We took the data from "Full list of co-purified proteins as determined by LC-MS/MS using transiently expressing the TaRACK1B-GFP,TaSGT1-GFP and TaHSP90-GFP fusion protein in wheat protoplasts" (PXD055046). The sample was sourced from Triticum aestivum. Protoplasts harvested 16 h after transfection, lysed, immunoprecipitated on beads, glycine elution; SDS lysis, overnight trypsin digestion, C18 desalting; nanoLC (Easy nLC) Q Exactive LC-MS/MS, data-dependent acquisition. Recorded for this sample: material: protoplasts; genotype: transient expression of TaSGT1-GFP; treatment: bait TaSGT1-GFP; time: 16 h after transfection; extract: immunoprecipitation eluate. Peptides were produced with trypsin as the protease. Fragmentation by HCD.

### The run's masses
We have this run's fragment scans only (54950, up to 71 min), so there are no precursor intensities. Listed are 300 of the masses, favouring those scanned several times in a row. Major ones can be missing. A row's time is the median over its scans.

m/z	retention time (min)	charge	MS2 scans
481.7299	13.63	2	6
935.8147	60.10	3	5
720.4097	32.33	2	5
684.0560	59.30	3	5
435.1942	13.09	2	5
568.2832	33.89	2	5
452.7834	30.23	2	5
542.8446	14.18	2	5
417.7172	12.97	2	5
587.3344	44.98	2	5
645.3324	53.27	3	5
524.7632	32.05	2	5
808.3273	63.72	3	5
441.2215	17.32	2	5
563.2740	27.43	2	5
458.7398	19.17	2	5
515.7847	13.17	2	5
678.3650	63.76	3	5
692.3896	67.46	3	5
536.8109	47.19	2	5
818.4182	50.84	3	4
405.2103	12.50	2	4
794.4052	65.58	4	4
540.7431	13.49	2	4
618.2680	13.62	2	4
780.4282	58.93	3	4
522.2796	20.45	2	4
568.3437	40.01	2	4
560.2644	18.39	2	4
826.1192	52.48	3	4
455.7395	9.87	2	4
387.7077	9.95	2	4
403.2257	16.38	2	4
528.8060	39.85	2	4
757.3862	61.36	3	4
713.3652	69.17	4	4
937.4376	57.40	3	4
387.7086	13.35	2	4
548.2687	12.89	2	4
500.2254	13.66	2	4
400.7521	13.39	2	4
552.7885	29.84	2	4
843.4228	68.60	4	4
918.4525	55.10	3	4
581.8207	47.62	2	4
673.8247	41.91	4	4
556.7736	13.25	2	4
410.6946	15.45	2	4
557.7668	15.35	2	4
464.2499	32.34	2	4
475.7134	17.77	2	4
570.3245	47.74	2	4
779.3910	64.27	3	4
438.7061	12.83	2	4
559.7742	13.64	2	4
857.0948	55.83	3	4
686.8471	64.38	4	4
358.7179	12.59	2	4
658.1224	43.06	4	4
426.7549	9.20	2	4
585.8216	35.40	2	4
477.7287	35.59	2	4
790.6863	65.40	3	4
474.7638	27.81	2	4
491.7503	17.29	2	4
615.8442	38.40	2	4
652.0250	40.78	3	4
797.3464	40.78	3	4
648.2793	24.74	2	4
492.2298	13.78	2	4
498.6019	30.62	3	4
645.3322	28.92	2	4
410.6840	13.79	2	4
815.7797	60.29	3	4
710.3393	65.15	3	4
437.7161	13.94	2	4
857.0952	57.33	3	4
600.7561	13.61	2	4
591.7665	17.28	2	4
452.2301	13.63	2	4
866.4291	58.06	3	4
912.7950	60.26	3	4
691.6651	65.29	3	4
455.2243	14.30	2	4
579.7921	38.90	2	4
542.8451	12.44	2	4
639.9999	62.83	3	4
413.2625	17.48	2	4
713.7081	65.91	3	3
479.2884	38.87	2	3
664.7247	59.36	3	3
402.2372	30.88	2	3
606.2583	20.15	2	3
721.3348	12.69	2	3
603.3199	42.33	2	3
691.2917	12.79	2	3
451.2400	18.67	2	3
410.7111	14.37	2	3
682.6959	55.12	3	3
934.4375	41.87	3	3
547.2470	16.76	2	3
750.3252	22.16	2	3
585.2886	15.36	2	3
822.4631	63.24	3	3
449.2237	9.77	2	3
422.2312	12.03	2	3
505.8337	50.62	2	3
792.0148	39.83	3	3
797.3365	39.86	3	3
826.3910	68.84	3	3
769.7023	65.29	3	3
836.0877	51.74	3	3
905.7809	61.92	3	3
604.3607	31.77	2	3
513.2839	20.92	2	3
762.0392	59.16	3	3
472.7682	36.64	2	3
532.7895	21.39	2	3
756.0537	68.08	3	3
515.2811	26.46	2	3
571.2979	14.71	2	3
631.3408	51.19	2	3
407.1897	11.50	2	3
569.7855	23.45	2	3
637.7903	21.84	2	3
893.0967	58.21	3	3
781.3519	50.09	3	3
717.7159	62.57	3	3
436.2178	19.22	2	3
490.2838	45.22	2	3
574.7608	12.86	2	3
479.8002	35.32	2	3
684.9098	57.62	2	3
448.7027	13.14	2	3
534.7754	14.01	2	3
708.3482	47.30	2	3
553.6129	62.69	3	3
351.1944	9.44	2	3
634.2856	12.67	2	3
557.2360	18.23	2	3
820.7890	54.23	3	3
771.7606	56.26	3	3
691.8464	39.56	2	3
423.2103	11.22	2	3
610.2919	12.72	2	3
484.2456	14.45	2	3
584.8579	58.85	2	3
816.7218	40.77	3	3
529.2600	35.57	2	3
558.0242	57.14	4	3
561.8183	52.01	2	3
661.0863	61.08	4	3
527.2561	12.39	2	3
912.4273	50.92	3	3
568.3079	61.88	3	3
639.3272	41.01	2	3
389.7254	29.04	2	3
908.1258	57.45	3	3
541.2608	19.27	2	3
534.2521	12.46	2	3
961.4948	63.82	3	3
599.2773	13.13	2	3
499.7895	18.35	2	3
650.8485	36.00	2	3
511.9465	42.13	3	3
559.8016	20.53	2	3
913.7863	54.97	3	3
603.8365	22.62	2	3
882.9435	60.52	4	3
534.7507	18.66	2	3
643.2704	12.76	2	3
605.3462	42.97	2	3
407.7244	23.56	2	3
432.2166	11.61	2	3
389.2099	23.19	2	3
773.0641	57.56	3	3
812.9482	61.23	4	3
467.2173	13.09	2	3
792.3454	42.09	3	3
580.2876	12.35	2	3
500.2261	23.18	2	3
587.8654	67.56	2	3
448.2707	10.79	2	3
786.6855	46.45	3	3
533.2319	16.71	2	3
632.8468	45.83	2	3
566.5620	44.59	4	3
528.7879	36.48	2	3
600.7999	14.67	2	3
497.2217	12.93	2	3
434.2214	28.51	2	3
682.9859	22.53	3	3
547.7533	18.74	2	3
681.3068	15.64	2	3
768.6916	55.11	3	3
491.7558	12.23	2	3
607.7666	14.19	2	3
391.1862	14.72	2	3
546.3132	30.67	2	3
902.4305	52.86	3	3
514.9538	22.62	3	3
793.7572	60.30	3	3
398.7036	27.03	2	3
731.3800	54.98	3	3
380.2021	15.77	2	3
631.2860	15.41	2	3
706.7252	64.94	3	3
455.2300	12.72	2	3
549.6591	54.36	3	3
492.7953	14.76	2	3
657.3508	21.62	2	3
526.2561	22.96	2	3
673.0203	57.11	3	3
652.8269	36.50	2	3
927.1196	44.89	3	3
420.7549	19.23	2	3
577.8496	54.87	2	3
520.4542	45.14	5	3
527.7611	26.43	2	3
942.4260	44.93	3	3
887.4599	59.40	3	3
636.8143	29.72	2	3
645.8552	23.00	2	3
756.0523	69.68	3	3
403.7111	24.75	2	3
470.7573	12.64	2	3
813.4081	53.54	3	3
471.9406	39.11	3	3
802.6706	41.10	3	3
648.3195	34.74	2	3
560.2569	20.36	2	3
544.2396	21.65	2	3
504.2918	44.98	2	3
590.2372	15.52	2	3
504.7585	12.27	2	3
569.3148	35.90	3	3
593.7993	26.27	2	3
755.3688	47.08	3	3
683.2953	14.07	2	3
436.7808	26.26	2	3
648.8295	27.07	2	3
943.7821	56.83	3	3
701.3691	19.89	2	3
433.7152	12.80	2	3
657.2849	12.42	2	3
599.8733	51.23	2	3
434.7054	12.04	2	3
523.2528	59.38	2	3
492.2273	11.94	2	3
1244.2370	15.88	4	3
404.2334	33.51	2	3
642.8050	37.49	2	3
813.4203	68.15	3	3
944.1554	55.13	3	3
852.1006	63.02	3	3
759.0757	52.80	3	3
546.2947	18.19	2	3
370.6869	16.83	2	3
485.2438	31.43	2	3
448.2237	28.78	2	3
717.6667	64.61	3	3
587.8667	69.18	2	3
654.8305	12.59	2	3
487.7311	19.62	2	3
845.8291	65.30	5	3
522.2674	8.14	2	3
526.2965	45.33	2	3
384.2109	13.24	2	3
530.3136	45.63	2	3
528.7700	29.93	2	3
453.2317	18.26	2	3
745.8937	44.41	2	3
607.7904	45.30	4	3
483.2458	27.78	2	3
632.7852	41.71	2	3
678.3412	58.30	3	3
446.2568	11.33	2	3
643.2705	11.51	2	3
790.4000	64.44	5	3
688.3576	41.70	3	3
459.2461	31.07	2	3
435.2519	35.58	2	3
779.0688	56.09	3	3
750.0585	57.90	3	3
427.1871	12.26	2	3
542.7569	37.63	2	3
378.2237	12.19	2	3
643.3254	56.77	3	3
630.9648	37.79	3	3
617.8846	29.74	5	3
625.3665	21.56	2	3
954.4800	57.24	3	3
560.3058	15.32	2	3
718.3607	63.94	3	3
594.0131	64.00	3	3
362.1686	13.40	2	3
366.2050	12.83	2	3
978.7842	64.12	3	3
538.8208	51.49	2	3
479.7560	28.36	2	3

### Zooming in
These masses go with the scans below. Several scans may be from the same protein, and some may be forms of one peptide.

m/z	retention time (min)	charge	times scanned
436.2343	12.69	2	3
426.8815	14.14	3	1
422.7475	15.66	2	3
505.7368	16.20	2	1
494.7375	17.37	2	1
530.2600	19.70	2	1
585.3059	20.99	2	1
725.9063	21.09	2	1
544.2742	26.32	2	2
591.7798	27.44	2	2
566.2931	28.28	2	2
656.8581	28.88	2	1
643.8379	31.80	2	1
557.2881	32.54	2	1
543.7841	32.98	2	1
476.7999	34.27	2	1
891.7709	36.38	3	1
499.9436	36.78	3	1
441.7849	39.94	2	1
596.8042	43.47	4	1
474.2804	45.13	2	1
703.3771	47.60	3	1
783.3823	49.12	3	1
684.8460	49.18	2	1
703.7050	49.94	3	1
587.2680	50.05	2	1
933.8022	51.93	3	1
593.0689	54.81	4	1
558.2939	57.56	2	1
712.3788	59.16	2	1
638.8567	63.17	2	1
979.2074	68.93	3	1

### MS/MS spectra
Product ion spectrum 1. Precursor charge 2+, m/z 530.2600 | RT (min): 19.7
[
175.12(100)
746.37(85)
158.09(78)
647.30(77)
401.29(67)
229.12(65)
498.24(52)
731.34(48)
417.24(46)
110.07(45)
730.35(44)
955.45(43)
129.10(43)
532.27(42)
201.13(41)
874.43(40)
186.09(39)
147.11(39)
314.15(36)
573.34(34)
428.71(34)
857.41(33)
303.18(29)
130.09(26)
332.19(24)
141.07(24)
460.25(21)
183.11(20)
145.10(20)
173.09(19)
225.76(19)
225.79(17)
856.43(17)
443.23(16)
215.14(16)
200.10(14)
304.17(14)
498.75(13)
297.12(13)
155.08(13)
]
Leading candidate: NAQVDDIER (strong, 90%)
Source protein: Uncharacterized protein (LOC123092524, A0A3B6ITT9)
Fragment ions:
y1 +R	175.12
y2 +E	304.17
y3 +I	417.24
y4 +D	532.27
y5 +D	647.30
y6 +V	746.37
y7 +Q	874.43
b2 +NA	186.09
b3 +Q	314.15
y7-H2O	856.43
y7-NH3	857.41
y7-H2O++	428.71
b3-NH3	297.12
a2	158.09
int AQ	200.10
int DI-CO	201.13
int DI	229.12

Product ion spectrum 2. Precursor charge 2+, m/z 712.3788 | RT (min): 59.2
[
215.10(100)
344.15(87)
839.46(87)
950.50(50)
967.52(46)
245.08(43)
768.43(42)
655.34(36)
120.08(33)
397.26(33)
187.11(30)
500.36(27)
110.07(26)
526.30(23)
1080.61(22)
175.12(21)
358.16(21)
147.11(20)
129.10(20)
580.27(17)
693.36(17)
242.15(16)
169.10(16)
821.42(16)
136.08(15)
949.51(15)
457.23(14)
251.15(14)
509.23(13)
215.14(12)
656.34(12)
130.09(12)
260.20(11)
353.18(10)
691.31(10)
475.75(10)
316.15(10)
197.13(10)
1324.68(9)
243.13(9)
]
Leading candidate: VDELQALEEHLK (very strong, 99%)
Source protein: Dehydroascorbate reductase (A0A3B5XVD9)
Fragment ions:
y1 +K	147.11
y2 +L	260.20
y3 +H	397.26
y4 +E	526.30
y5 +E	655.34
y6 +L	768.43
y7 +A	839.46
y8 +Q	967.52
y9 +L	1080.61
y11 +DE	1324.68
b2 +VD	215.10
b3 +E	344.15
b4 +L	457.23
y1-H2O	129.10
y1-NH3	130.09
y8-H2O	949.51
y8-NH3	950.50
y8-NH3++	475.75
a2	187.11
a3	316.15
int EL-CO	215.14
int LQ	242.15
int EL	243.13
int DE	245.08
int HL	251.15
int DEL	358.16
int LEEH	509.23
imm. H	110.07

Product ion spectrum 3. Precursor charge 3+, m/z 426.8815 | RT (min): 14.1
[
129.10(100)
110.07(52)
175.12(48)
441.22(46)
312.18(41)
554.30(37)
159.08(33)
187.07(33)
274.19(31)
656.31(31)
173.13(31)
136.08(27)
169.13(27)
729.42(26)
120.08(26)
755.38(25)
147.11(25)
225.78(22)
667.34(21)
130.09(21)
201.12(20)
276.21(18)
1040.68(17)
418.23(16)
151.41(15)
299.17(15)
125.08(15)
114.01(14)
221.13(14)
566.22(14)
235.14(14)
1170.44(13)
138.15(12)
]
Leading candidate: no peptide assigned

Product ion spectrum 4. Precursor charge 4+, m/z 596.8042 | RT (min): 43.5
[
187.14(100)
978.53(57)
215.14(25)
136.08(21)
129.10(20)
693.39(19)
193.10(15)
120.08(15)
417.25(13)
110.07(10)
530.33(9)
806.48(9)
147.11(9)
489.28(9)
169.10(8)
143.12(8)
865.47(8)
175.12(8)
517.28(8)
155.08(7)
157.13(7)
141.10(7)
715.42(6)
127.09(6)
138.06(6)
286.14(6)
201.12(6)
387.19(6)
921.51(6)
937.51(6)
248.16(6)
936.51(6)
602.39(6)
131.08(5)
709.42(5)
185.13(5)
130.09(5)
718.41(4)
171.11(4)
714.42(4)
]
Leading candidate: GYGPEEVEDLHEGASLVEVVKK (weak, 60%)
Source protein: Malic enzyme (CFC21_011375, A0A9R1DMJ4), if the peptide is right
Fragment ions:
y1 +K	147.11
y5	602.39
y1-H2O	129.10
y1-NH3	130.09
a2	193.10
imm. H	110.07
imm. Y	136.08

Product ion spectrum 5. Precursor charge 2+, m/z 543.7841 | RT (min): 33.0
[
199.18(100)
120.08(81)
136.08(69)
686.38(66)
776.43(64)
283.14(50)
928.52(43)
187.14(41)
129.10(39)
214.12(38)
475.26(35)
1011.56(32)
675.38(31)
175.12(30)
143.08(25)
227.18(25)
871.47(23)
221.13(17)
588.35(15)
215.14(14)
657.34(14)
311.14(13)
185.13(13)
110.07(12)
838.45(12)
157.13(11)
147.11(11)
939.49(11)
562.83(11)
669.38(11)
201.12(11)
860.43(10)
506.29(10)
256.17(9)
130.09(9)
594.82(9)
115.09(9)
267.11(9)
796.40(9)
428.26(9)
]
Leading candidate: FYTSISGVGR (very strong, 99%)
Source protein: Uncharacterized protein (LOC123092524, A0A3B6ITT9)
Fragment ions:
y1 +R	175.12
y5	475.26
y6 +I	588.35
y7 +S	675.38
y8 +T	776.43
y9 +Y	939.49
b2 +FY	311.14
a2	283.14
int GVG	214.12
imm. F	120.08
imm. Y	136.08

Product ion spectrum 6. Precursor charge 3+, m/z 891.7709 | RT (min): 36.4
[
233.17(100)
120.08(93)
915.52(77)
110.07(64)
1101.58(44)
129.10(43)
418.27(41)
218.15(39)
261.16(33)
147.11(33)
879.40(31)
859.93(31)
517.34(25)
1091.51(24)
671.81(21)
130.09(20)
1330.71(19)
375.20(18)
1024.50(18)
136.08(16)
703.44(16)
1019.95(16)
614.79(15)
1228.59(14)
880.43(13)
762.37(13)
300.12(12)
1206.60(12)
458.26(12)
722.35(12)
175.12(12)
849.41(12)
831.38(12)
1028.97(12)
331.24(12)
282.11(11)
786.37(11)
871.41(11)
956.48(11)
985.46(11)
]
Leading candidate: FINSYHSLEHNTQGEPDSVVSLAK via the M+1 peak (very strong, 99%)
Source protein: Malic enzyme (CFC21_011375, A0A9R1DMJ4)
Fragment ions:
y1 +K	147.11
y2 +A	218.15
y3 +L	331.24
y4 +S	418.27
y5 +V	517.34
y7 +SV	703.44
y9 +PD	915.52
y9++	458.26
y11 +GE	1101.58
y13 +TQ	1330.71
y19++	1024.50
y22++ +NSY	1206.60
b2 +FI	261.16
b3 +N	375.20
b6 +SYH	762.37
b9 +SLE	1091.51
b10 +H	1228.59
b10++	614.79
b11++ +N	671.81
b12++ +T	722.35
b13++ +Q	786.37
b15++ +GE	879.40
b17++ +PD	985.46
b18++ +S	1028.97
y1-H2O	129.10
y1-NH3	130.09
b7-H2O	831.38
b18-H2O++	1019.95
a2	233.17
int PDS-H2O	282.11
int PDS	300.12
imm. H	110.07
imm. F	120.08
imm. Y	136.08

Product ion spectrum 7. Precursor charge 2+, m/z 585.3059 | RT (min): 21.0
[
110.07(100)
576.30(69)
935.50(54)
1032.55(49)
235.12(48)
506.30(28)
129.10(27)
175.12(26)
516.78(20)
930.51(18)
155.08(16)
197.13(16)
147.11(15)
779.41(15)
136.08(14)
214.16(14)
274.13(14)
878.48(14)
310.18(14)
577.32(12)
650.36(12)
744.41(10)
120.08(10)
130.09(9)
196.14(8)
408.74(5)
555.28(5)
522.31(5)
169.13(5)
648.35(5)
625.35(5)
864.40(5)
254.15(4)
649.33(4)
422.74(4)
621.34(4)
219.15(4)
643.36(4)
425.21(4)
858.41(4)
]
Leading candidate: HPGVEQYAIR (very strong, 99%)
Source protein: T-complex protein 1 subunit epsilon (LOC123148006, W5HBZ2)
Fragment ions:
y1 +R	175.12
y4 +YAI	522.31
y5 +Q	650.36
y6 +E	779.41
y7 +V	878.48
y8 +G	935.50
y9 +P	1032.55
y9++	516.78
b2 +HP	235.12
b3-H2O	274.13
b8-H2O	864.40
prec-H2O++	576.30
int PG	155.08
int PGV	254.15
imm. H	110.07
imm. Y	136.08

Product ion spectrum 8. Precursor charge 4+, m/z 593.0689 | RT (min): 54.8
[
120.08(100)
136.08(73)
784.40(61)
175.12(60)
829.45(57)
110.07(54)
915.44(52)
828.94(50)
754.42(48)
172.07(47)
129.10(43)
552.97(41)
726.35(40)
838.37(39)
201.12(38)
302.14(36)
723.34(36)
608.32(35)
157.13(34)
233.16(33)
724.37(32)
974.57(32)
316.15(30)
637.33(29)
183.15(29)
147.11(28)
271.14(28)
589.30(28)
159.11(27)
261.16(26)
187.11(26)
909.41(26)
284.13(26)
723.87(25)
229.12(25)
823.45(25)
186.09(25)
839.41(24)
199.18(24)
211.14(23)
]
Leading candidate: VSDLLGQPLSHAAQLIHDEVAR (strong, 90%)
Source protein: Uncharacterized protein (TRAES_3BF045900020CFD_c1, A0A077RPU6)
Fragment ions:
y1 +R	175.12
y5	589.30
y6 +H	726.35
y13++	723.87
y15++ +PL	828.94
y15+++	552.97
b2 +VS	187.11
b3 +D	302.14
y4-NH3++	229.12
b3-H2O	284.13
a2	159.11
int AAQ	271.14
int SDL	316.15
imm. H	110.07
y15++ isotope	829.45

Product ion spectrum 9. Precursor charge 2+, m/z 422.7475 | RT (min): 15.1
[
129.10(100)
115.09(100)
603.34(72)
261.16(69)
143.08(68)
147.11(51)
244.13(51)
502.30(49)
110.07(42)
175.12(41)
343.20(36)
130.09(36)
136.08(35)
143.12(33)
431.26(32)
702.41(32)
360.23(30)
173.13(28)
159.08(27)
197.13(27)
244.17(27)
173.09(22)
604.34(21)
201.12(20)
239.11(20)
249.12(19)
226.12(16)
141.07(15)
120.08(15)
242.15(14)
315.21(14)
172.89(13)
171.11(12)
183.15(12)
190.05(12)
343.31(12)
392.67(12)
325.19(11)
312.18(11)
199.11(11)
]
Leading candidate: AAVTAAVNK (very strong, 99%)
Source protein: Peroxidase (CAMPLR22A2D_LOCUS952, A0A7H4LCL8)
Fragment ions:
y1 +K	147.11
y2 +N	261.16
y3 +V	360.23
y4 +A	431.26
y5 +A	502.30
y6 +T	603.34
y7 +V	702.41
b2 +AA	143.08
b3 +V	242.15
b4 +T	343.20
y1-H2O	129.10
y1-NH3	130.09
y2-NH3	244.13
b4-H2O	325.19
a2	115.09
a4	315.21
int AV-CO	143.12
int AV	171.11
int TA	173.09
int VT-CO	173.13
int VT	201.12

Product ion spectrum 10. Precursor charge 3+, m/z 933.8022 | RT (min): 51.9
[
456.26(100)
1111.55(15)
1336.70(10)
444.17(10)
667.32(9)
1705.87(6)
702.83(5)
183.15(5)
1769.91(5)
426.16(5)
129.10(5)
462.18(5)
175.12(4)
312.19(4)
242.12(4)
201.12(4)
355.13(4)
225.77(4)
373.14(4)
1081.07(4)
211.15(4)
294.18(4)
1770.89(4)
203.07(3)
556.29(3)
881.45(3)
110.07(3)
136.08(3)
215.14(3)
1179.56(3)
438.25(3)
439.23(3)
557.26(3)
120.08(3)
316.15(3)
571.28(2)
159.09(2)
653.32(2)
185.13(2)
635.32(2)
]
Leading candidate: ISDSTAPLTIETSM[+15.9949]PFTAHIVDPPSR (weak, 60%)
Source protein: Pyruvate dehydrogenase E1 component subunit alpha (CFC21_093731, A0A9R1MVP0), if the peptide is right
Fragment ions:
y1 +R	175.12
y4 +PPS	456.26
y5 +D	571.28
y12	1336.70
b2 +IS	201.12
b3 +D	316.15
y4-H2O	438.25
y4-NH3	439.23
b6-H2O	557.26
int PL-CO	183.15
int SD	203.07
int PL	211.15
int LT	215.14
int PLT-H2O	294.18
int PLT	312.19
imm. H	110.07
imm. F	120.08

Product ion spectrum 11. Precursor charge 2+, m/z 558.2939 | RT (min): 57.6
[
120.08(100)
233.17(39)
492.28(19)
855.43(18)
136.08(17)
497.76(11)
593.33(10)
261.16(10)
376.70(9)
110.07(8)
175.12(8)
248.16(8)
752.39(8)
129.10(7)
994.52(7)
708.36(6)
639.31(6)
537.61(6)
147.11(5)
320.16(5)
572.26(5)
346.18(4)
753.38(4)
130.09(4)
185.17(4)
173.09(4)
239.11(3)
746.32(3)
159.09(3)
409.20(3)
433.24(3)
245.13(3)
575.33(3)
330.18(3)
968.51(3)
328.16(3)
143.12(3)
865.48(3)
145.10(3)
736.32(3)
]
Leading candidate: FLFDTPFTK (very strong, 99%)
Source protein: Guanine nucleotide exchange factor SPIKE 1 (CFC21_057711, A0A9R1KCN3)
Fragment ions:
y1 +K	147.11
y2 +T	248.16
y4 +PF	492.28
y5 +T	593.33
y6 +D	708.36
y7 +F	855.43
y8 +L	968.51
b2 +FL	261.16
y1-H2O	129.10
y1-NH3	130.09
y5-H2O	575.33
a2	233.17
int PF	245.13
int TPF	346.18
imm. F	120.08

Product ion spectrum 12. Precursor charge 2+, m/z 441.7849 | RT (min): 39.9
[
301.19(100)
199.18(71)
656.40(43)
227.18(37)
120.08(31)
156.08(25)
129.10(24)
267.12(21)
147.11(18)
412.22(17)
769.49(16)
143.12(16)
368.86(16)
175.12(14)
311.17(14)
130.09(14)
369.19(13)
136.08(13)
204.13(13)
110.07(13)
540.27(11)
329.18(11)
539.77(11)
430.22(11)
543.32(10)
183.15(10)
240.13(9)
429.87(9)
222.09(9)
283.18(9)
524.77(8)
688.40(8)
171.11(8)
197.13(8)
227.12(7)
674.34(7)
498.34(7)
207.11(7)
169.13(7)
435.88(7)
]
Leading candidate: ILLLEPGK (very strong, 99%)
Source protein: Chalcone synthase (CFC21_107271, A0A9R1MFZ1)
Fragment ions:
y1 +K	147.11
y2 +G	204.13
y3 +P	301.19
y5 +LE	543.32
y6 +L	656.40
b2 +IL	227.18
y1-H2O	129.10
y1-NH3	130.09
y3-H2O	283.18
y4-H2O	412.22
a2	199.18

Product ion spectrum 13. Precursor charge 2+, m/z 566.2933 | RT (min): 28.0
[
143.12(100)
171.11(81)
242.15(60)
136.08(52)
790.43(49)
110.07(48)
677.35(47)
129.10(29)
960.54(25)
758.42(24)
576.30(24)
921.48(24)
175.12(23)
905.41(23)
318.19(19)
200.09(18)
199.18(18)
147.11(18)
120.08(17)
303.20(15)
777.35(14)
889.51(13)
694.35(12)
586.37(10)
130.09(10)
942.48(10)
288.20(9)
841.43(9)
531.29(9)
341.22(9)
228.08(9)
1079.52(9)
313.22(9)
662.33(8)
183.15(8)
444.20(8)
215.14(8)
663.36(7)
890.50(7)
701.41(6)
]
Leading candidate: LLQDQEVMR (strong, 90%)
Source protein: V-type proton ATPase subunit C (LOC123149800, A0A9R1DIL2)
Fragment ions:
y1 +R	175.12
y5	662.33
y6 +D	777.35
y7 +Q	905.41
y7-H2O++	444.20
a2	199.18
Likely interfering peptide: AVAVLTGSEGVK, 2+, precursor 565.82. Ions: y1 147.11, b2 171.11, b3 242.15, y3 303.20, b4 341.22, y6 576.30, y7 677.35, y8 790.43, y10 960.54

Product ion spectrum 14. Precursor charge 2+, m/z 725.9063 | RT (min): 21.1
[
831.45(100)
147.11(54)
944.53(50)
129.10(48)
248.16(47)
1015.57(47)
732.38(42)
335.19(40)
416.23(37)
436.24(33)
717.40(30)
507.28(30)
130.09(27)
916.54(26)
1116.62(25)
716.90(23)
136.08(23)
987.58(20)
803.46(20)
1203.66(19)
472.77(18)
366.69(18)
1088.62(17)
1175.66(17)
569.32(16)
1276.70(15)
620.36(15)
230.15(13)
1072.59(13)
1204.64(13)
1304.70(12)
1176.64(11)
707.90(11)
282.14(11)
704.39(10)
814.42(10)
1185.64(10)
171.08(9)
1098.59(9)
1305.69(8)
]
Leading candidate: RVNQAYVIATSTK (very strong, 99%)
Source protein: 60S ribosomal protein L6 (CFC21_083486, A0A9R1I8U5)
Fragment ions:
y1 +K	147.11
y2 +T	248.16
y3 +S	335.19
y4 +T	436.24
y5 +A	507.28
y6 +I	620.36
b5	569.32
b6 +Y	732.38
b6++	366.69
b7 +V	831.45
b7++	416.23
b8 +I	944.53
b8++	472.77
b9 +A	1015.57
b10 +T	1116.62
b11 +S	1203.66
b12 +T	1304.70
y1-H2O	129.10
y1-NH3	130.09
y2-H2O	230.15
y12-H2O	1276.70
b7-NH3	814.42
b11-H2O	1185.64
a6	704.39
a7	803.46
a8	916.54
a9	987.58
a10	1088.62
a11	1175.66
prec-H2O++	716.90
prec-NH3++	717.40
imm. Y	136.08

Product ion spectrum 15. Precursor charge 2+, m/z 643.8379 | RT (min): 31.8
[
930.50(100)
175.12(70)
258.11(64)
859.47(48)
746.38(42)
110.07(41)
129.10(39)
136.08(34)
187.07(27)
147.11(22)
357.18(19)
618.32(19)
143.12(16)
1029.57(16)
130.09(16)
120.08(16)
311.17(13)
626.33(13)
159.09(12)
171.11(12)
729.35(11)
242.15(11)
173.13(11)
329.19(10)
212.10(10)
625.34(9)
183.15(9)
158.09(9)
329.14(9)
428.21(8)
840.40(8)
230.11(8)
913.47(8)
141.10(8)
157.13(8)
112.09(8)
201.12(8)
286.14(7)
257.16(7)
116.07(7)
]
Leading candidate: ADAVAIQNSLER (very strong, 99%)
Source protein: Alpha-soluble NSF attachment protein (CFC21_102855, A0A9R1N5M5)
Fragment ions:
y1 +R	175.12
y5	618.32
y6 +Q	746.38
y7 +I	859.47
y8 +A	930.50
y9 +V	1029.57
b2 +AD	187.07
b3 +A	258.11
b4 +V	357.18
b5 +A	428.21
y1-NH3	158.09
y6-NH3	729.35
y8-NH3	913.47
a3	230.11
int AV-CO	143.12
int AV	171.11
int SL-CO	173.13
int SL	201.12
int IQ	242.15
int DAV	286.14
imm. R-NH3	112.09

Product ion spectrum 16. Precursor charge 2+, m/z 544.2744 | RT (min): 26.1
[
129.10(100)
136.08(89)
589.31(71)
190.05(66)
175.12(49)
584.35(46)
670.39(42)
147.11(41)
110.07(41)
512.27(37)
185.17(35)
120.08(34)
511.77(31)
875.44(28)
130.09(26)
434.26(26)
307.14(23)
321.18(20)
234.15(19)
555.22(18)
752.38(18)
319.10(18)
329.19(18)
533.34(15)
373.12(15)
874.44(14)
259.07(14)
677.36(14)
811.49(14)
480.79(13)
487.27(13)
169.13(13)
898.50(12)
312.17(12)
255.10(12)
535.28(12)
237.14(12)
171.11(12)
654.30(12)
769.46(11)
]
Leading candidate: [+42.0106]-M[+15.9949]EVHVLSSK (very strong, 99%)
Source protein: Uncharacterized protein (TRAES_3BF045900020CFD_c1, A0A077RPU6)
Fragment ions:
y1 +K	147.11
y2 +S	234.15
y3 +S	321.18
y4 +L	434.26
y5 +V	533.34
y6 +H	670.39
y7 +V	769.46
y8 +E	898.50
b1 +[+42.0106]-M[+15.9949]	190.05
b2 +E	319.10
b4 +VH	555.22
b5 +V	654.30
y1-H2O	129.10
y1-NH3	130.09
b2-CH4SO	255.10
imm. H	110.07

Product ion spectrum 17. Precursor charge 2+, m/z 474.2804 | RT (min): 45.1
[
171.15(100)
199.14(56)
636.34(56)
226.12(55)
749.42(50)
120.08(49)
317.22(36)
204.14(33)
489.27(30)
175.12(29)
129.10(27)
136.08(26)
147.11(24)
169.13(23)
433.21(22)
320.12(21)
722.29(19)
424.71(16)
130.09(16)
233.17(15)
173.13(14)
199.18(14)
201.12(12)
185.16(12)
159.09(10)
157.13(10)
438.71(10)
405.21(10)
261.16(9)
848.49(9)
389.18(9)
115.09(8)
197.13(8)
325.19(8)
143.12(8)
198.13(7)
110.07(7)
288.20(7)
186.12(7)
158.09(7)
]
Leading candidate: VVIFGDLGK (very strong, 99%)
Source protein: Purple acid phosphatase (LOC123085077, A0A3B6HSU8)
Fragment ions:
y1 +K	147.11
y2 +G	204.14
y3 +L	317.22
y5 +GD	489.27
y6 +F	636.34
y7 +I	749.42
y8 +V	848.49
b2 +VV	199.14
y1-H2O	129.10
y1-NH3	130.09
y2-H2O	186.12
a2	171.15
int IF-CO	233.17
int IF	261.16
int FGD	320.12
int IFGD	433.21
imm. F	120.08

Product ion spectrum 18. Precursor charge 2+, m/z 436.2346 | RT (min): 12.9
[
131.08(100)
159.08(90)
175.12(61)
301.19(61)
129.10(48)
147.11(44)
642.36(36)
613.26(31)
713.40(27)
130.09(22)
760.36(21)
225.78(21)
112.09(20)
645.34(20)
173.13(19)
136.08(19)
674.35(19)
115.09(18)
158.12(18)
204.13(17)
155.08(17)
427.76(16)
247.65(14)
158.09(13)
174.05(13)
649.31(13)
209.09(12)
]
Leading candidate: SAAGGLNPGK (strong, 90%)
Source protein: Non-specific lipid-transfer protein (A0A3B6GKQ2)
Fragment ions:
y1 +K	147.11
y2 +G	204.13
y3 +P	301.19
y7	642.36
y8 +A	713.40
b2 +SA	159.08
y1-H2O	129.10
y1-NH3	130.09
a2	131.08
int PG	155.08

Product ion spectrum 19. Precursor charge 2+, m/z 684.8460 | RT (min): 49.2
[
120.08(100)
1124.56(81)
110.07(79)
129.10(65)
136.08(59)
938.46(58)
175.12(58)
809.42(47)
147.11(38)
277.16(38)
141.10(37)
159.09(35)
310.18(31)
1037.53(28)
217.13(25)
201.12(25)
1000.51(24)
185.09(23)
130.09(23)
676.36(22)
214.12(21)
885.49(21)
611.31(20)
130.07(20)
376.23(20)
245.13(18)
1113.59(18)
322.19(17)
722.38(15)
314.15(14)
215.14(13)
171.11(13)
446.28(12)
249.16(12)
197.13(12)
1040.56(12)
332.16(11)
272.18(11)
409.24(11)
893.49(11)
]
Leading candidate: FPSVESFETAVR (very strong, 99%)
Source protein: Uncharacterized protein (LOC123092524, A0A3B6ITT9)
Fragment ions:
y1 +R	175.12
y4 +TAV	446.28
y6 +FE	722.38
y7 +S	809.42
y8 +E	938.46
y9 +V	1037.53
y10 +S	1124.56
y11++ +P	611.31
b2 +FP	245.13
b3 +S	332.16
b3-H2O	314.15
a2	217.13
int AV	171.11
int PS	185.09
imm. F	120.08

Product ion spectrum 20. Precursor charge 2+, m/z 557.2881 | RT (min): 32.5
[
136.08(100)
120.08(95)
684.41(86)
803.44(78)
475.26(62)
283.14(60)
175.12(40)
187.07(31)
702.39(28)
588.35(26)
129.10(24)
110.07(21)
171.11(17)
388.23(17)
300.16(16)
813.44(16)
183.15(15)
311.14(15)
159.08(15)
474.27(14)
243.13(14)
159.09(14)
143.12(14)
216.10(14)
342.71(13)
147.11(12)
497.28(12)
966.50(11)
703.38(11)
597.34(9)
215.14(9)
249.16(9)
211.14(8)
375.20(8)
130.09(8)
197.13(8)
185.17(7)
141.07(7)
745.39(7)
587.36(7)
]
Leading candidate: FYTNISGVGR (very strong, 99%)
Source protein: a variant or close relative of Uncharacterized protein (LOC123092524, A0A3B6ITT9)
Fragment ions:
y1 +R	175.12
y4 +GVG	388.23
y5 +S	475.26
y6 +I	588.35
y7 +N	702.39
y8 +T	803.44
y9 +Y	966.50
b2 +FY	311.14
a2	283.14
int TN	216.10
imm. F	120.08
imm. Y	136.08

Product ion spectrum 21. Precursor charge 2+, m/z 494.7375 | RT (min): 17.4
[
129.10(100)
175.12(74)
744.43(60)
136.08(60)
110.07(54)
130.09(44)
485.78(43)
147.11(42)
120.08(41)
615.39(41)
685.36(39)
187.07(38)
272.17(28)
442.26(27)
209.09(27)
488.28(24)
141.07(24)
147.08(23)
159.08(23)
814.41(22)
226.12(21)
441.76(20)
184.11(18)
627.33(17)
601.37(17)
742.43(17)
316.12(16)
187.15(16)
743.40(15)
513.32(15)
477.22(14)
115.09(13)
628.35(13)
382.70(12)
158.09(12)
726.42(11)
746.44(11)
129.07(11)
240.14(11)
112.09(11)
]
Leading candidate: SSEGDQLPR (very strong, 99%)
Source protein: Guanine nucleotide exchange factor SPIKE 1 (CFC21_057711, A0A9R1KCN3)
Fragment ions:
y1 +R	175.12
y2 +P	272.17
y4 +QL	513.32
y5 +D	628.35
y6 +G	685.36
y7 +E	814.41
y1-NH3	158.09
a2	147.08
imm. R-NH3	112.09

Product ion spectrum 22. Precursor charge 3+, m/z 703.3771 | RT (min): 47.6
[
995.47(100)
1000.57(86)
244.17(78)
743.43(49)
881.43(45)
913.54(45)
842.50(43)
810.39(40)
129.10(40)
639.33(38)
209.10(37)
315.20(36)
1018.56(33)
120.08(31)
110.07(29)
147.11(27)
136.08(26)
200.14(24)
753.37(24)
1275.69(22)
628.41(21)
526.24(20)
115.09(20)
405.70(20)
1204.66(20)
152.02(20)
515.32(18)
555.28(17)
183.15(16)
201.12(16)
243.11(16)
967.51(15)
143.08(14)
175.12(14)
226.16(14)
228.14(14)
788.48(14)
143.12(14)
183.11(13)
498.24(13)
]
Leading candidate: AHGPYINGANISAVDLSLAPK (very strong, 99%)
Source protein: Dehydroascorbate reductase (A0A3B5XVD9)
Fragment ions:
y1 +K	147.11
y2 +P	244.17
y3 +A	315.20
y5 +SL	515.32
y6 +L	628.41
y7 +D	743.43
y8 +V	842.50
y9 +A	913.54
y10 +S	1000.57
b2 +AH	209.10
b5 +GPY	526.24
b6 +I	639.33
b7 +N	753.37
b8 +G	810.39
b8++	405.70
b9 +A	881.43
b10 +N	995.47
b10++	498.24
y1-H2O	129.10
y2-H2O	226.16
int IS-H2O	183.11
int IN-CO	200.14
int IS	201.12
int IN	228.14
int NGA	243.11
imm. H	110.07
imm. Y	136.08

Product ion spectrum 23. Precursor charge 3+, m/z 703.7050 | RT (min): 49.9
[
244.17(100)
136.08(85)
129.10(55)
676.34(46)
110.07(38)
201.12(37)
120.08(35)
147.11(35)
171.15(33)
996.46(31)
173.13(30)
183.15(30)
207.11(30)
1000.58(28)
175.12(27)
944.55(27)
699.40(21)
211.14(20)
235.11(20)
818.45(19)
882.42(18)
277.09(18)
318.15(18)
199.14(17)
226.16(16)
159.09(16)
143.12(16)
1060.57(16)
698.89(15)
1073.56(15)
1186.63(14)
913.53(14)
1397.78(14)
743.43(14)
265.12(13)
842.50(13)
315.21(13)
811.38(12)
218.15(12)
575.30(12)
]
Relative to scan 22, this peptide measures about 0.98 Da heavier. Recurring here: that scan's y1, y2, y3, y7, y8, y9 and y10. Shifted by that mass: that scan's b8 to 811.38, b9 to 882.42, b10 to 996.46.
Leading candidate: AHGPYIN[+0.9840]GANISAVDLSLAPK (strong, 85%)
Source protein: Dehydroascorbate reductase (A0A3B5XVD9)
Fragment ions:
y1 +K	147.11
y2 +P	244.17
y3 +A	315.21
y7	743.43
y8 +V	842.50
y9 +A	913.53
y10 +S	1000.58
b8	811.38
b9 +A	882.42
b10 +N	996.46
y1-H2O	129.10
y2-H2O	226.16
int GPY	318.15
imm. H	110.07
imm. Y	136.08

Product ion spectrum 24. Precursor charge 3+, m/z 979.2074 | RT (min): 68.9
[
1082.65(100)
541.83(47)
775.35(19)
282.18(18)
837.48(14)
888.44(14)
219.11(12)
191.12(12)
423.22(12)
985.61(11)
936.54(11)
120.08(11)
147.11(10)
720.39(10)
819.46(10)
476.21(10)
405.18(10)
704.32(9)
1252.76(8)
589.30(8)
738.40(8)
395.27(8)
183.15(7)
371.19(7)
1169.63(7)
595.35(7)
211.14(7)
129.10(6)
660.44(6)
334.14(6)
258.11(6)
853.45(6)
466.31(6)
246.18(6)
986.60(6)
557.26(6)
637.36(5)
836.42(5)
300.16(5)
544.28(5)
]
Leading candidate: AFADALDAIPLALAENSGLPPIDTLTVVK (strong, 90%)
Source protein: T-complex protein 1 subunit epsilon (LOC123148006, W5HBZ2)
Fragment ions:
y1 +K	147.11
y2 +V	246.18
y6	660.44
y9 +PID	985.61
y10 +P	1082.65
y10++	541.83
y12 +GL	1252.76
b2 +AF	219.11
b4 +AD	405.18
b5 +A	476.21
b6 +L	589.30
b7 +D	704.32
b9 +AI	888.44
b12 +PLA	1169.63
y1-H2O	129.10
a2	191.12
int IP-CO	183.15
int IP	211.14
int ADA	258.11
int AIP	282.18
int DAL	300.16
int FAD	334.14
int ADAL	371.19
int AIPL	395.27
int PPID	423.22
int PLALA	466.31
int PLALAE	595.35
int PPIDTL	637.36
imm. F	120.08

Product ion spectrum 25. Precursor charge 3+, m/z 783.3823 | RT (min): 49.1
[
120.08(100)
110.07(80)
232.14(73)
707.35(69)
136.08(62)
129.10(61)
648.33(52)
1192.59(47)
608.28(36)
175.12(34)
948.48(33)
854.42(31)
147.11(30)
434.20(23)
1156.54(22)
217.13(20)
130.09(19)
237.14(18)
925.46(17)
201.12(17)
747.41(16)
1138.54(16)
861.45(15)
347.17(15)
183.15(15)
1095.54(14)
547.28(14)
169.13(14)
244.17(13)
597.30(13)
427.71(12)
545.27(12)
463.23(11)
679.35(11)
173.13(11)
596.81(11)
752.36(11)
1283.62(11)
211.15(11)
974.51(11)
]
Leading candidate: HVGENAVFASGSPFSNVTLSN[+0.9840]GR (very strong, 99%)
Source protein: Malic enzyme (CFC21_011375, A0A9R1DMJ4)
Fragment ions:
y1 +R	175.12
y2 +G	232.14
y3 +N[+0.9840]	347.17
y4 +S	434.20
y5 +L	547.28
y6 +T	648.33
y7 +V	747.41
y8 +N	861.45
y9 +S	948.48
y10 +F	1095.54
y11 +P	1192.59
y11++	596.81
b2 +HV	237.14
b6	608.28
b7 +V	707.35
b8 +F	854.42
b8++	427.71
b9 +A	925.46
b9++	463.23
b12 +SGS	1156.54
b12-H2O	1138.54
int VT-CO	173.13
int VT	201.12
int PFSNV	545.27
imm. H	110.07
imm. F	120.08

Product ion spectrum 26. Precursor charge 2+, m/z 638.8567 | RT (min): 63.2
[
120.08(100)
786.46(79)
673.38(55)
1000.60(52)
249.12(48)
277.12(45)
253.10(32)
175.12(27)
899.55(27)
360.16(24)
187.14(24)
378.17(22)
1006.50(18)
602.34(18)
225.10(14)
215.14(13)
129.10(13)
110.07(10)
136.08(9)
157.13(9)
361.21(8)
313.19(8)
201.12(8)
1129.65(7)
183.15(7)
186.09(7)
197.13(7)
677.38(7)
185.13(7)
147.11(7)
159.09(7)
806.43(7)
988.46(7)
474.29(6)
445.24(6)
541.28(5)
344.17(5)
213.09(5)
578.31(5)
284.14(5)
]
Leading candidate: FETILAQLWR (very strong, 99%)
Source protein: Uncharacterized protein (TRAES_3BF045900020CFD_c1, A0A077RPU6)
Fragment ions:
y1 +R	175.12
y3 +LW	474.29
y4 +Q	602.34
y5 +A	673.38
y6 +L	786.46
y7 +I	899.55
y8 +T	1000.60
b2 +FE	277.12
b3 +T	378.17
y2-NH3	344.17
b3-H2O	360.16
a2	249.12
int LA-CO	157.13
int LA	185.13
int TI-CO	187.14
int TI-H2O	197.13
int TI	215.14
int LAQ	313.19
imm. F	120.08
imm. W	159.09

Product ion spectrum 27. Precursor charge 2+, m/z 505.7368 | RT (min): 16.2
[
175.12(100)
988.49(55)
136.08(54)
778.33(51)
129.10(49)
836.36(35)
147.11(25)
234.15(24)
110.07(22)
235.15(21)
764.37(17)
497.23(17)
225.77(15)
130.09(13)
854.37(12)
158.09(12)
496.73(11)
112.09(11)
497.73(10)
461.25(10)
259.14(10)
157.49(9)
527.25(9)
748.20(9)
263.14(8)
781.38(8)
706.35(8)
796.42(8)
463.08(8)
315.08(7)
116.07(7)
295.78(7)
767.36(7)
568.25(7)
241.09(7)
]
Leading candidate: none found

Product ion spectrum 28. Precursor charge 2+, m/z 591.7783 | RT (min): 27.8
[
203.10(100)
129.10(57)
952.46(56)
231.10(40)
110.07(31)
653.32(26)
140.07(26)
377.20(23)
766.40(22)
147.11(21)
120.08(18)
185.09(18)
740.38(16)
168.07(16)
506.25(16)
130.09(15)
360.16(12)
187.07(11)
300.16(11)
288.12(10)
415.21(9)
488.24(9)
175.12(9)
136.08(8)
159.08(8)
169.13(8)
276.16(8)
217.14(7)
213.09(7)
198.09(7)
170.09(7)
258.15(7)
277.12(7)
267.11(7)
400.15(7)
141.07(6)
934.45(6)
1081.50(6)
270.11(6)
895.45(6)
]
Leading candidate: TEGELFETEK (very strong, 99%)
Source protein: 60S ribosomal protein L6 (CFC21_083486, A0A9R1I8U5)
Fragment ions:
y1 +K	147.11
y2 +E	276.16
y3 +T	377.20
y4 +E	506.25
y5 +F	653.32
y6 +L	766.40
y7 +E	895.45
y8 +G	952.46
y9 +E	1081.50
b2 +TE	231.10
b3 +G	288.12
y1-H2O	129.10
y1-NH3	130.09
y2-H2O	258.15
y4-H2O	488.24
y8-H2O	934.45
b2-H2O	213.09
b3-H2O	270.11
a2	203.10
int EG-CO	159.08
int EG	187.07
int FE	277.12
int GEL	300.16
imm. F	120.08

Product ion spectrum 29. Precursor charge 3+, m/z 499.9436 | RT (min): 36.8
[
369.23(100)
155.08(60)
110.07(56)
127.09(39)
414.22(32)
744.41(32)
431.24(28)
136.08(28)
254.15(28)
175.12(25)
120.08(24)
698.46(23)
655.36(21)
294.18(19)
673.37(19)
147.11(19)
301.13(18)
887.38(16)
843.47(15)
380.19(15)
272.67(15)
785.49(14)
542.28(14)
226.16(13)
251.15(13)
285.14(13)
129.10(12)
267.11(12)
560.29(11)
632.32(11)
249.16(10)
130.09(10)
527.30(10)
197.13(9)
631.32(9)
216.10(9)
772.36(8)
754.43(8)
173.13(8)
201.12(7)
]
Leading candidate: LYHLQVALEHFK (very strong, 99%)
Source protein: Dehydroascorbate reductase (A0A3B5XVD9)
Fragment ions:
y1 +K	147.11
y2 +F	294.18
y3 +H	431.24
y4 +E	560.29
y5 +L	673.37
y6 +A	744.41
y7 +V	843.47
b3 +LYH	414.22
b4 +L	527.30
b5 +Q	655.36
b6 +V	754.43
y1-H2O	129.10
y1-NH3	130.09
y4-H2O	542.28
a2	249.16
int HL	251.15
int EH	267.11
int HF	285.14
int YH	301.13
int LEH	380.19
imm. H	110.07
imm. F	120.08
imm. Y	136.08

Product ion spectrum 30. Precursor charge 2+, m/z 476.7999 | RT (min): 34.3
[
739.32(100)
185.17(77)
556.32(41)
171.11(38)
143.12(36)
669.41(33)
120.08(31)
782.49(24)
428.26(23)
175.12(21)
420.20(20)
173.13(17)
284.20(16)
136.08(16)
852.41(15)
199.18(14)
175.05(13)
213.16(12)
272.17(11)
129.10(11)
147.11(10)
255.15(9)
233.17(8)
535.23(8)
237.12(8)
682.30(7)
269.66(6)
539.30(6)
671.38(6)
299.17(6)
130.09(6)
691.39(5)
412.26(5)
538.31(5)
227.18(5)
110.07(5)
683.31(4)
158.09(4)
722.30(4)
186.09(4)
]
Leading candidate: AVLLQGVPR (very strong, 99%)
Source protein: Uncharacterized protein (LOC123092524, A0A3B6ITT9)
Fragment ions:
y1 +R	175.12
y2 +P	272.17
y4 +GV	428.26
y5 +Q	556.32
y6 +L	669.41
y7 +L	782.49
b2 +AV	171.11
b3 +L	284.20
y1-NH3	158.09
y2-NH3	255.15
y5-NH3	539.30
a2	143.12
int LQG	299.17
int LLQG	412.26
Likely interfering peptide: VIGFDNMR, 2+, precursor 476.24. Ions: b2 213.16, y3 420.20, y4 535.23, y5 682.30, y6 739.32, y7 852.41

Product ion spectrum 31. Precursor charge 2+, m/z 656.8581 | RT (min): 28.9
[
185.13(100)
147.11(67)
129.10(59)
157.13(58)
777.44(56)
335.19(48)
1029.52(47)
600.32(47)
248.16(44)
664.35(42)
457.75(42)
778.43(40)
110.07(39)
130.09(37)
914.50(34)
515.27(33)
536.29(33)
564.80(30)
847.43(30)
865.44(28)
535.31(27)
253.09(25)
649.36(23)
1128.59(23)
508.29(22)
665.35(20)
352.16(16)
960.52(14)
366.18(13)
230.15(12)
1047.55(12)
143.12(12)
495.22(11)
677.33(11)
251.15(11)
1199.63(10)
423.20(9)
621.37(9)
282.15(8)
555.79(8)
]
Leading candidate: IAVDHLESISTK (very strong, 99%)
Source protein: T-complex protein 1 subunit epsilon (LOC123148006, W5HBZ2)
Fragment ions:
y1 +K	147.11
y2 +T	248.16
y3 +S	335.19
y5 +SI	535.31
y6 +E	664.35
y7 +L	777.44
y8 +H	914.50
y8++	457.75
y9 +D	1029.52
y9++	515.27
y10 +V	1128.59
y10++	564.80
y11 +A	1199.63
y11++	600.32
b2 +IA	185.13
b5 +VDH	536.29
b6 +L	649.36
b8 +ES	865.44
y1-H2O	129.10
y1-NH3	130.09
y2-H2O	230.15
y10-H2O++	555.79
b8-H2O	847.43
b9-H2O	960.52
b10-H2O	1047.55
a2	157.13
a5	508.29
a6	621.37
int HL	251.15
int DH	253.09
int VDH	352.16
int DHL	366.18
int AVDH	423.20
int DHLE	495.22
imm. H	110.07

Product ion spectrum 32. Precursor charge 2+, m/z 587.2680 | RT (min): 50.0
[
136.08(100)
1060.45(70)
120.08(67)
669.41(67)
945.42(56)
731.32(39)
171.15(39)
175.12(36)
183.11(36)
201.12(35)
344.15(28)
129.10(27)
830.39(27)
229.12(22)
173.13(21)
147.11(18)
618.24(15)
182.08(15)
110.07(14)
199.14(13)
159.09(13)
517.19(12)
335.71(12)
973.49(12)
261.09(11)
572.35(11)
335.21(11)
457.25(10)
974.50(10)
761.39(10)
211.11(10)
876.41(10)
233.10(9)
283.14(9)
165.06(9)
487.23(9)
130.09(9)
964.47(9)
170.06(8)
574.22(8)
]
Leading candidate: IDDVITPSEY, carrying a sodium ion in place of a proton (+21.982 Da) at an undetermined site (strong, 90%)
Source protein: T-complex protein 1 subunit epsilon (LOC123148006, W5HBZ2)
Fragment ions:
y1 +Y	182.08
y4 +PSE[+21.9819]	517.19
y5 +T	618.24
y6 +I	731.32
y7 +V	830.39
y8 +D	945.42
y9 +D	1060.45
b2 +ID	229.12
b3 +D	344.15
b2-H2O	211.11
a2	201.12
imm. Y	136.08

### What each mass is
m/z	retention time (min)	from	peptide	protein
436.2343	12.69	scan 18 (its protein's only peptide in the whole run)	SAAGGLNPGK	Non-specific lipid-transfer protein (A0A3B6GKQ2) (rests on one peptide)
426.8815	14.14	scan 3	unknown	-
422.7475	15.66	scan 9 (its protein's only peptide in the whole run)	AAVTAAVNK	Peroxidase (A0A7H4LCL8) (rests on one peptide)
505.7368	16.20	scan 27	unknown	-
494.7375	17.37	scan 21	SSEGDQLPR	Guanine nucleotide exchange factor SPIKE 1 (A0A9R1KCN3)
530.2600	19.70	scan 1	NAQVDDIER	Uncharacterized protein (A0A3B6ITT9)
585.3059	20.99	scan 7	HPGVEQYAIR	T-complex protein 1 subunit epsilon (W5HBZ2)
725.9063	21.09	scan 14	RVNQAYVIATSTK	60S ribosomal protein L6 (A0A9R1I8U5)
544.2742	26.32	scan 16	[+42.0106]-M[+15.9949]EVHVLSSK	Uncharacterized protein (A0A077RPU6)
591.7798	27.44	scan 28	TEGELFETEK	60S ribosomal protein L6 (A0A9R1I8U5)
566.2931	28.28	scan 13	LLQDQEVMR	V-type proton ATPase subunit C (A0A9R1DIL2)
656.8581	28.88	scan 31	IAVDHLESISTK	T-complex protein 1 subunit epsilon (W5HBZ2)
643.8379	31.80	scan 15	ADAVAIQNSLER	Alpha-soluble NSF attachment protein (A0A9R1N5M5)
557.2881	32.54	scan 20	FYTNISGVGR	a variant or close relative of Uncharacterized protein (A0A3B6ITT9)
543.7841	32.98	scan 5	FYTSISGVGR	Uncharacterized protein (A0A3B6ITT9)
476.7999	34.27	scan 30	AVLLQGVPR	Uncharacterized protein (A0A3B6ITT9)
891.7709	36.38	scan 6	FINSYHSLEHNTQGEPDSVVSLAK via the M+1 peak	Malic enzyme (A0A9R1DMJ4)
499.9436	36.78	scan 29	LYHLQVALEHFK	Dehydroascorbate reductase (A0A3B5XVD9)
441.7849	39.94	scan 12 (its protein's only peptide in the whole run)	ILLLEPGK	Chalcone synthase (A0A9R1MFZ1) (rests on one peptide)
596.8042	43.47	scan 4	GYGPEEVEDLHEGASLVEVVKK (uncertain)	Malic enzyme (A0A9R1DMJ4), if the peptide is right
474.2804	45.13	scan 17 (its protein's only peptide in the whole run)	VVIFGDLGK	Purple acid phosphatase (A0A3B6HSU8) (rests on one peptide)
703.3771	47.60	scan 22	AHGPYINGANISAVDLSLAPK	Dehydroascorbate reductase (A0A3B5XVD9)
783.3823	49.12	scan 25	HVGENAVFASGSPFSNVTLSN[+0.9840]GR	Malic enzyme (A0A9R1DMJ4)
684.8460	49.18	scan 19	FPSVESFETAVR	Uncharacterized protein (A0A3B6ITT9)
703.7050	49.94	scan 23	AHGPYIN[+0.9840]GANISAVDLSLAPK	Dehydroascorbate reductase (A0A3B5XVD9)
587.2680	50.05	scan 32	IDDVITPSEY with a sodium ion in place of a proton (+21.982 Da) (unlocalised)	T-complex protein 1 subunit epsilon (W5HBZ2)
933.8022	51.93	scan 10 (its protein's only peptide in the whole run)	ISDSTAPLTIETSM[+15.9949]PFTAHIVDPPSR (uncertain)	Pyruvate dehydrogenase E1 component subunit alpha (A0A9R1MVP0), if the peptide is right (rests on one peptide)
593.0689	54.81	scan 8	VSDLLGQPLSHAAQLIHDEVAR	Uncharacterized protein (A0A077RPU6)
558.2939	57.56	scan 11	FLFDTPFTK	Guanine nucleotide exchange factor SPIKE 1 (A0A9R1KCN3)
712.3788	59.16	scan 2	VDELQALEEHLK	Dehydroascorbate reductase (A0A3B5XVD9)
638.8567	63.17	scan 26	FETILAQLWR	Uncharacterized protein (A0A077RPU6)
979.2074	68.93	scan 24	AFADALDAIPLALAENSGLPPIDTLTVVK	T-complex protein 1 subunit epsilon (W5HBZ2)

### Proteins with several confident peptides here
- Scans 1, 5, 19, 20 and 30: 5 peptides of Uncharacterized protein (LOC123092524, A0A3B6ITT9) or of its close relatives.
- Scans 2, 22, 23 and 29: 3 peptides of Dehydroascorbate reductase (A0A3B5XVD9). These scans cover residues 223-267 of its 311 residues.
- Scans 6 and 25: 2 peptides of Malic enzyme (CFC21_011375, A0A9R1DMJ4). These scans cover residues 83-106 and 474-496 of its 617 residues. Scan 4 may belong here too.
- Scans 7, 24, 31 and 32: 4 peptides of T-complex protein 1 subunit epsilon (LOC123148006, W5HBZ2). These scans cover residues 139-150, 436-474 and 526-535 of its 535 residues.
- Scans 8, 16 and 26: 3 peptides of Uncharacterized protein (TRAES_3BF045900020CFD_c1, A0A077RPU6). These scans cover residues 1-9, 265-274 and 320-341 of its 454 residues.
- Scans 11 and 21: 2 peptides of Guanine nucleotide exchange factor SPIKE 1 (CFC21_057711, A0A9R1KCN3). These scans cover residues 1653-1661 and 1728-1736 of its 1835 residues.
- Scans 14 and 28: 2 peptides of 60S ribosomal protein L6 (CFC21_083486, A0A9R1I8U5). These scans cover residues 119-131 and 158-167 of its 219 residues.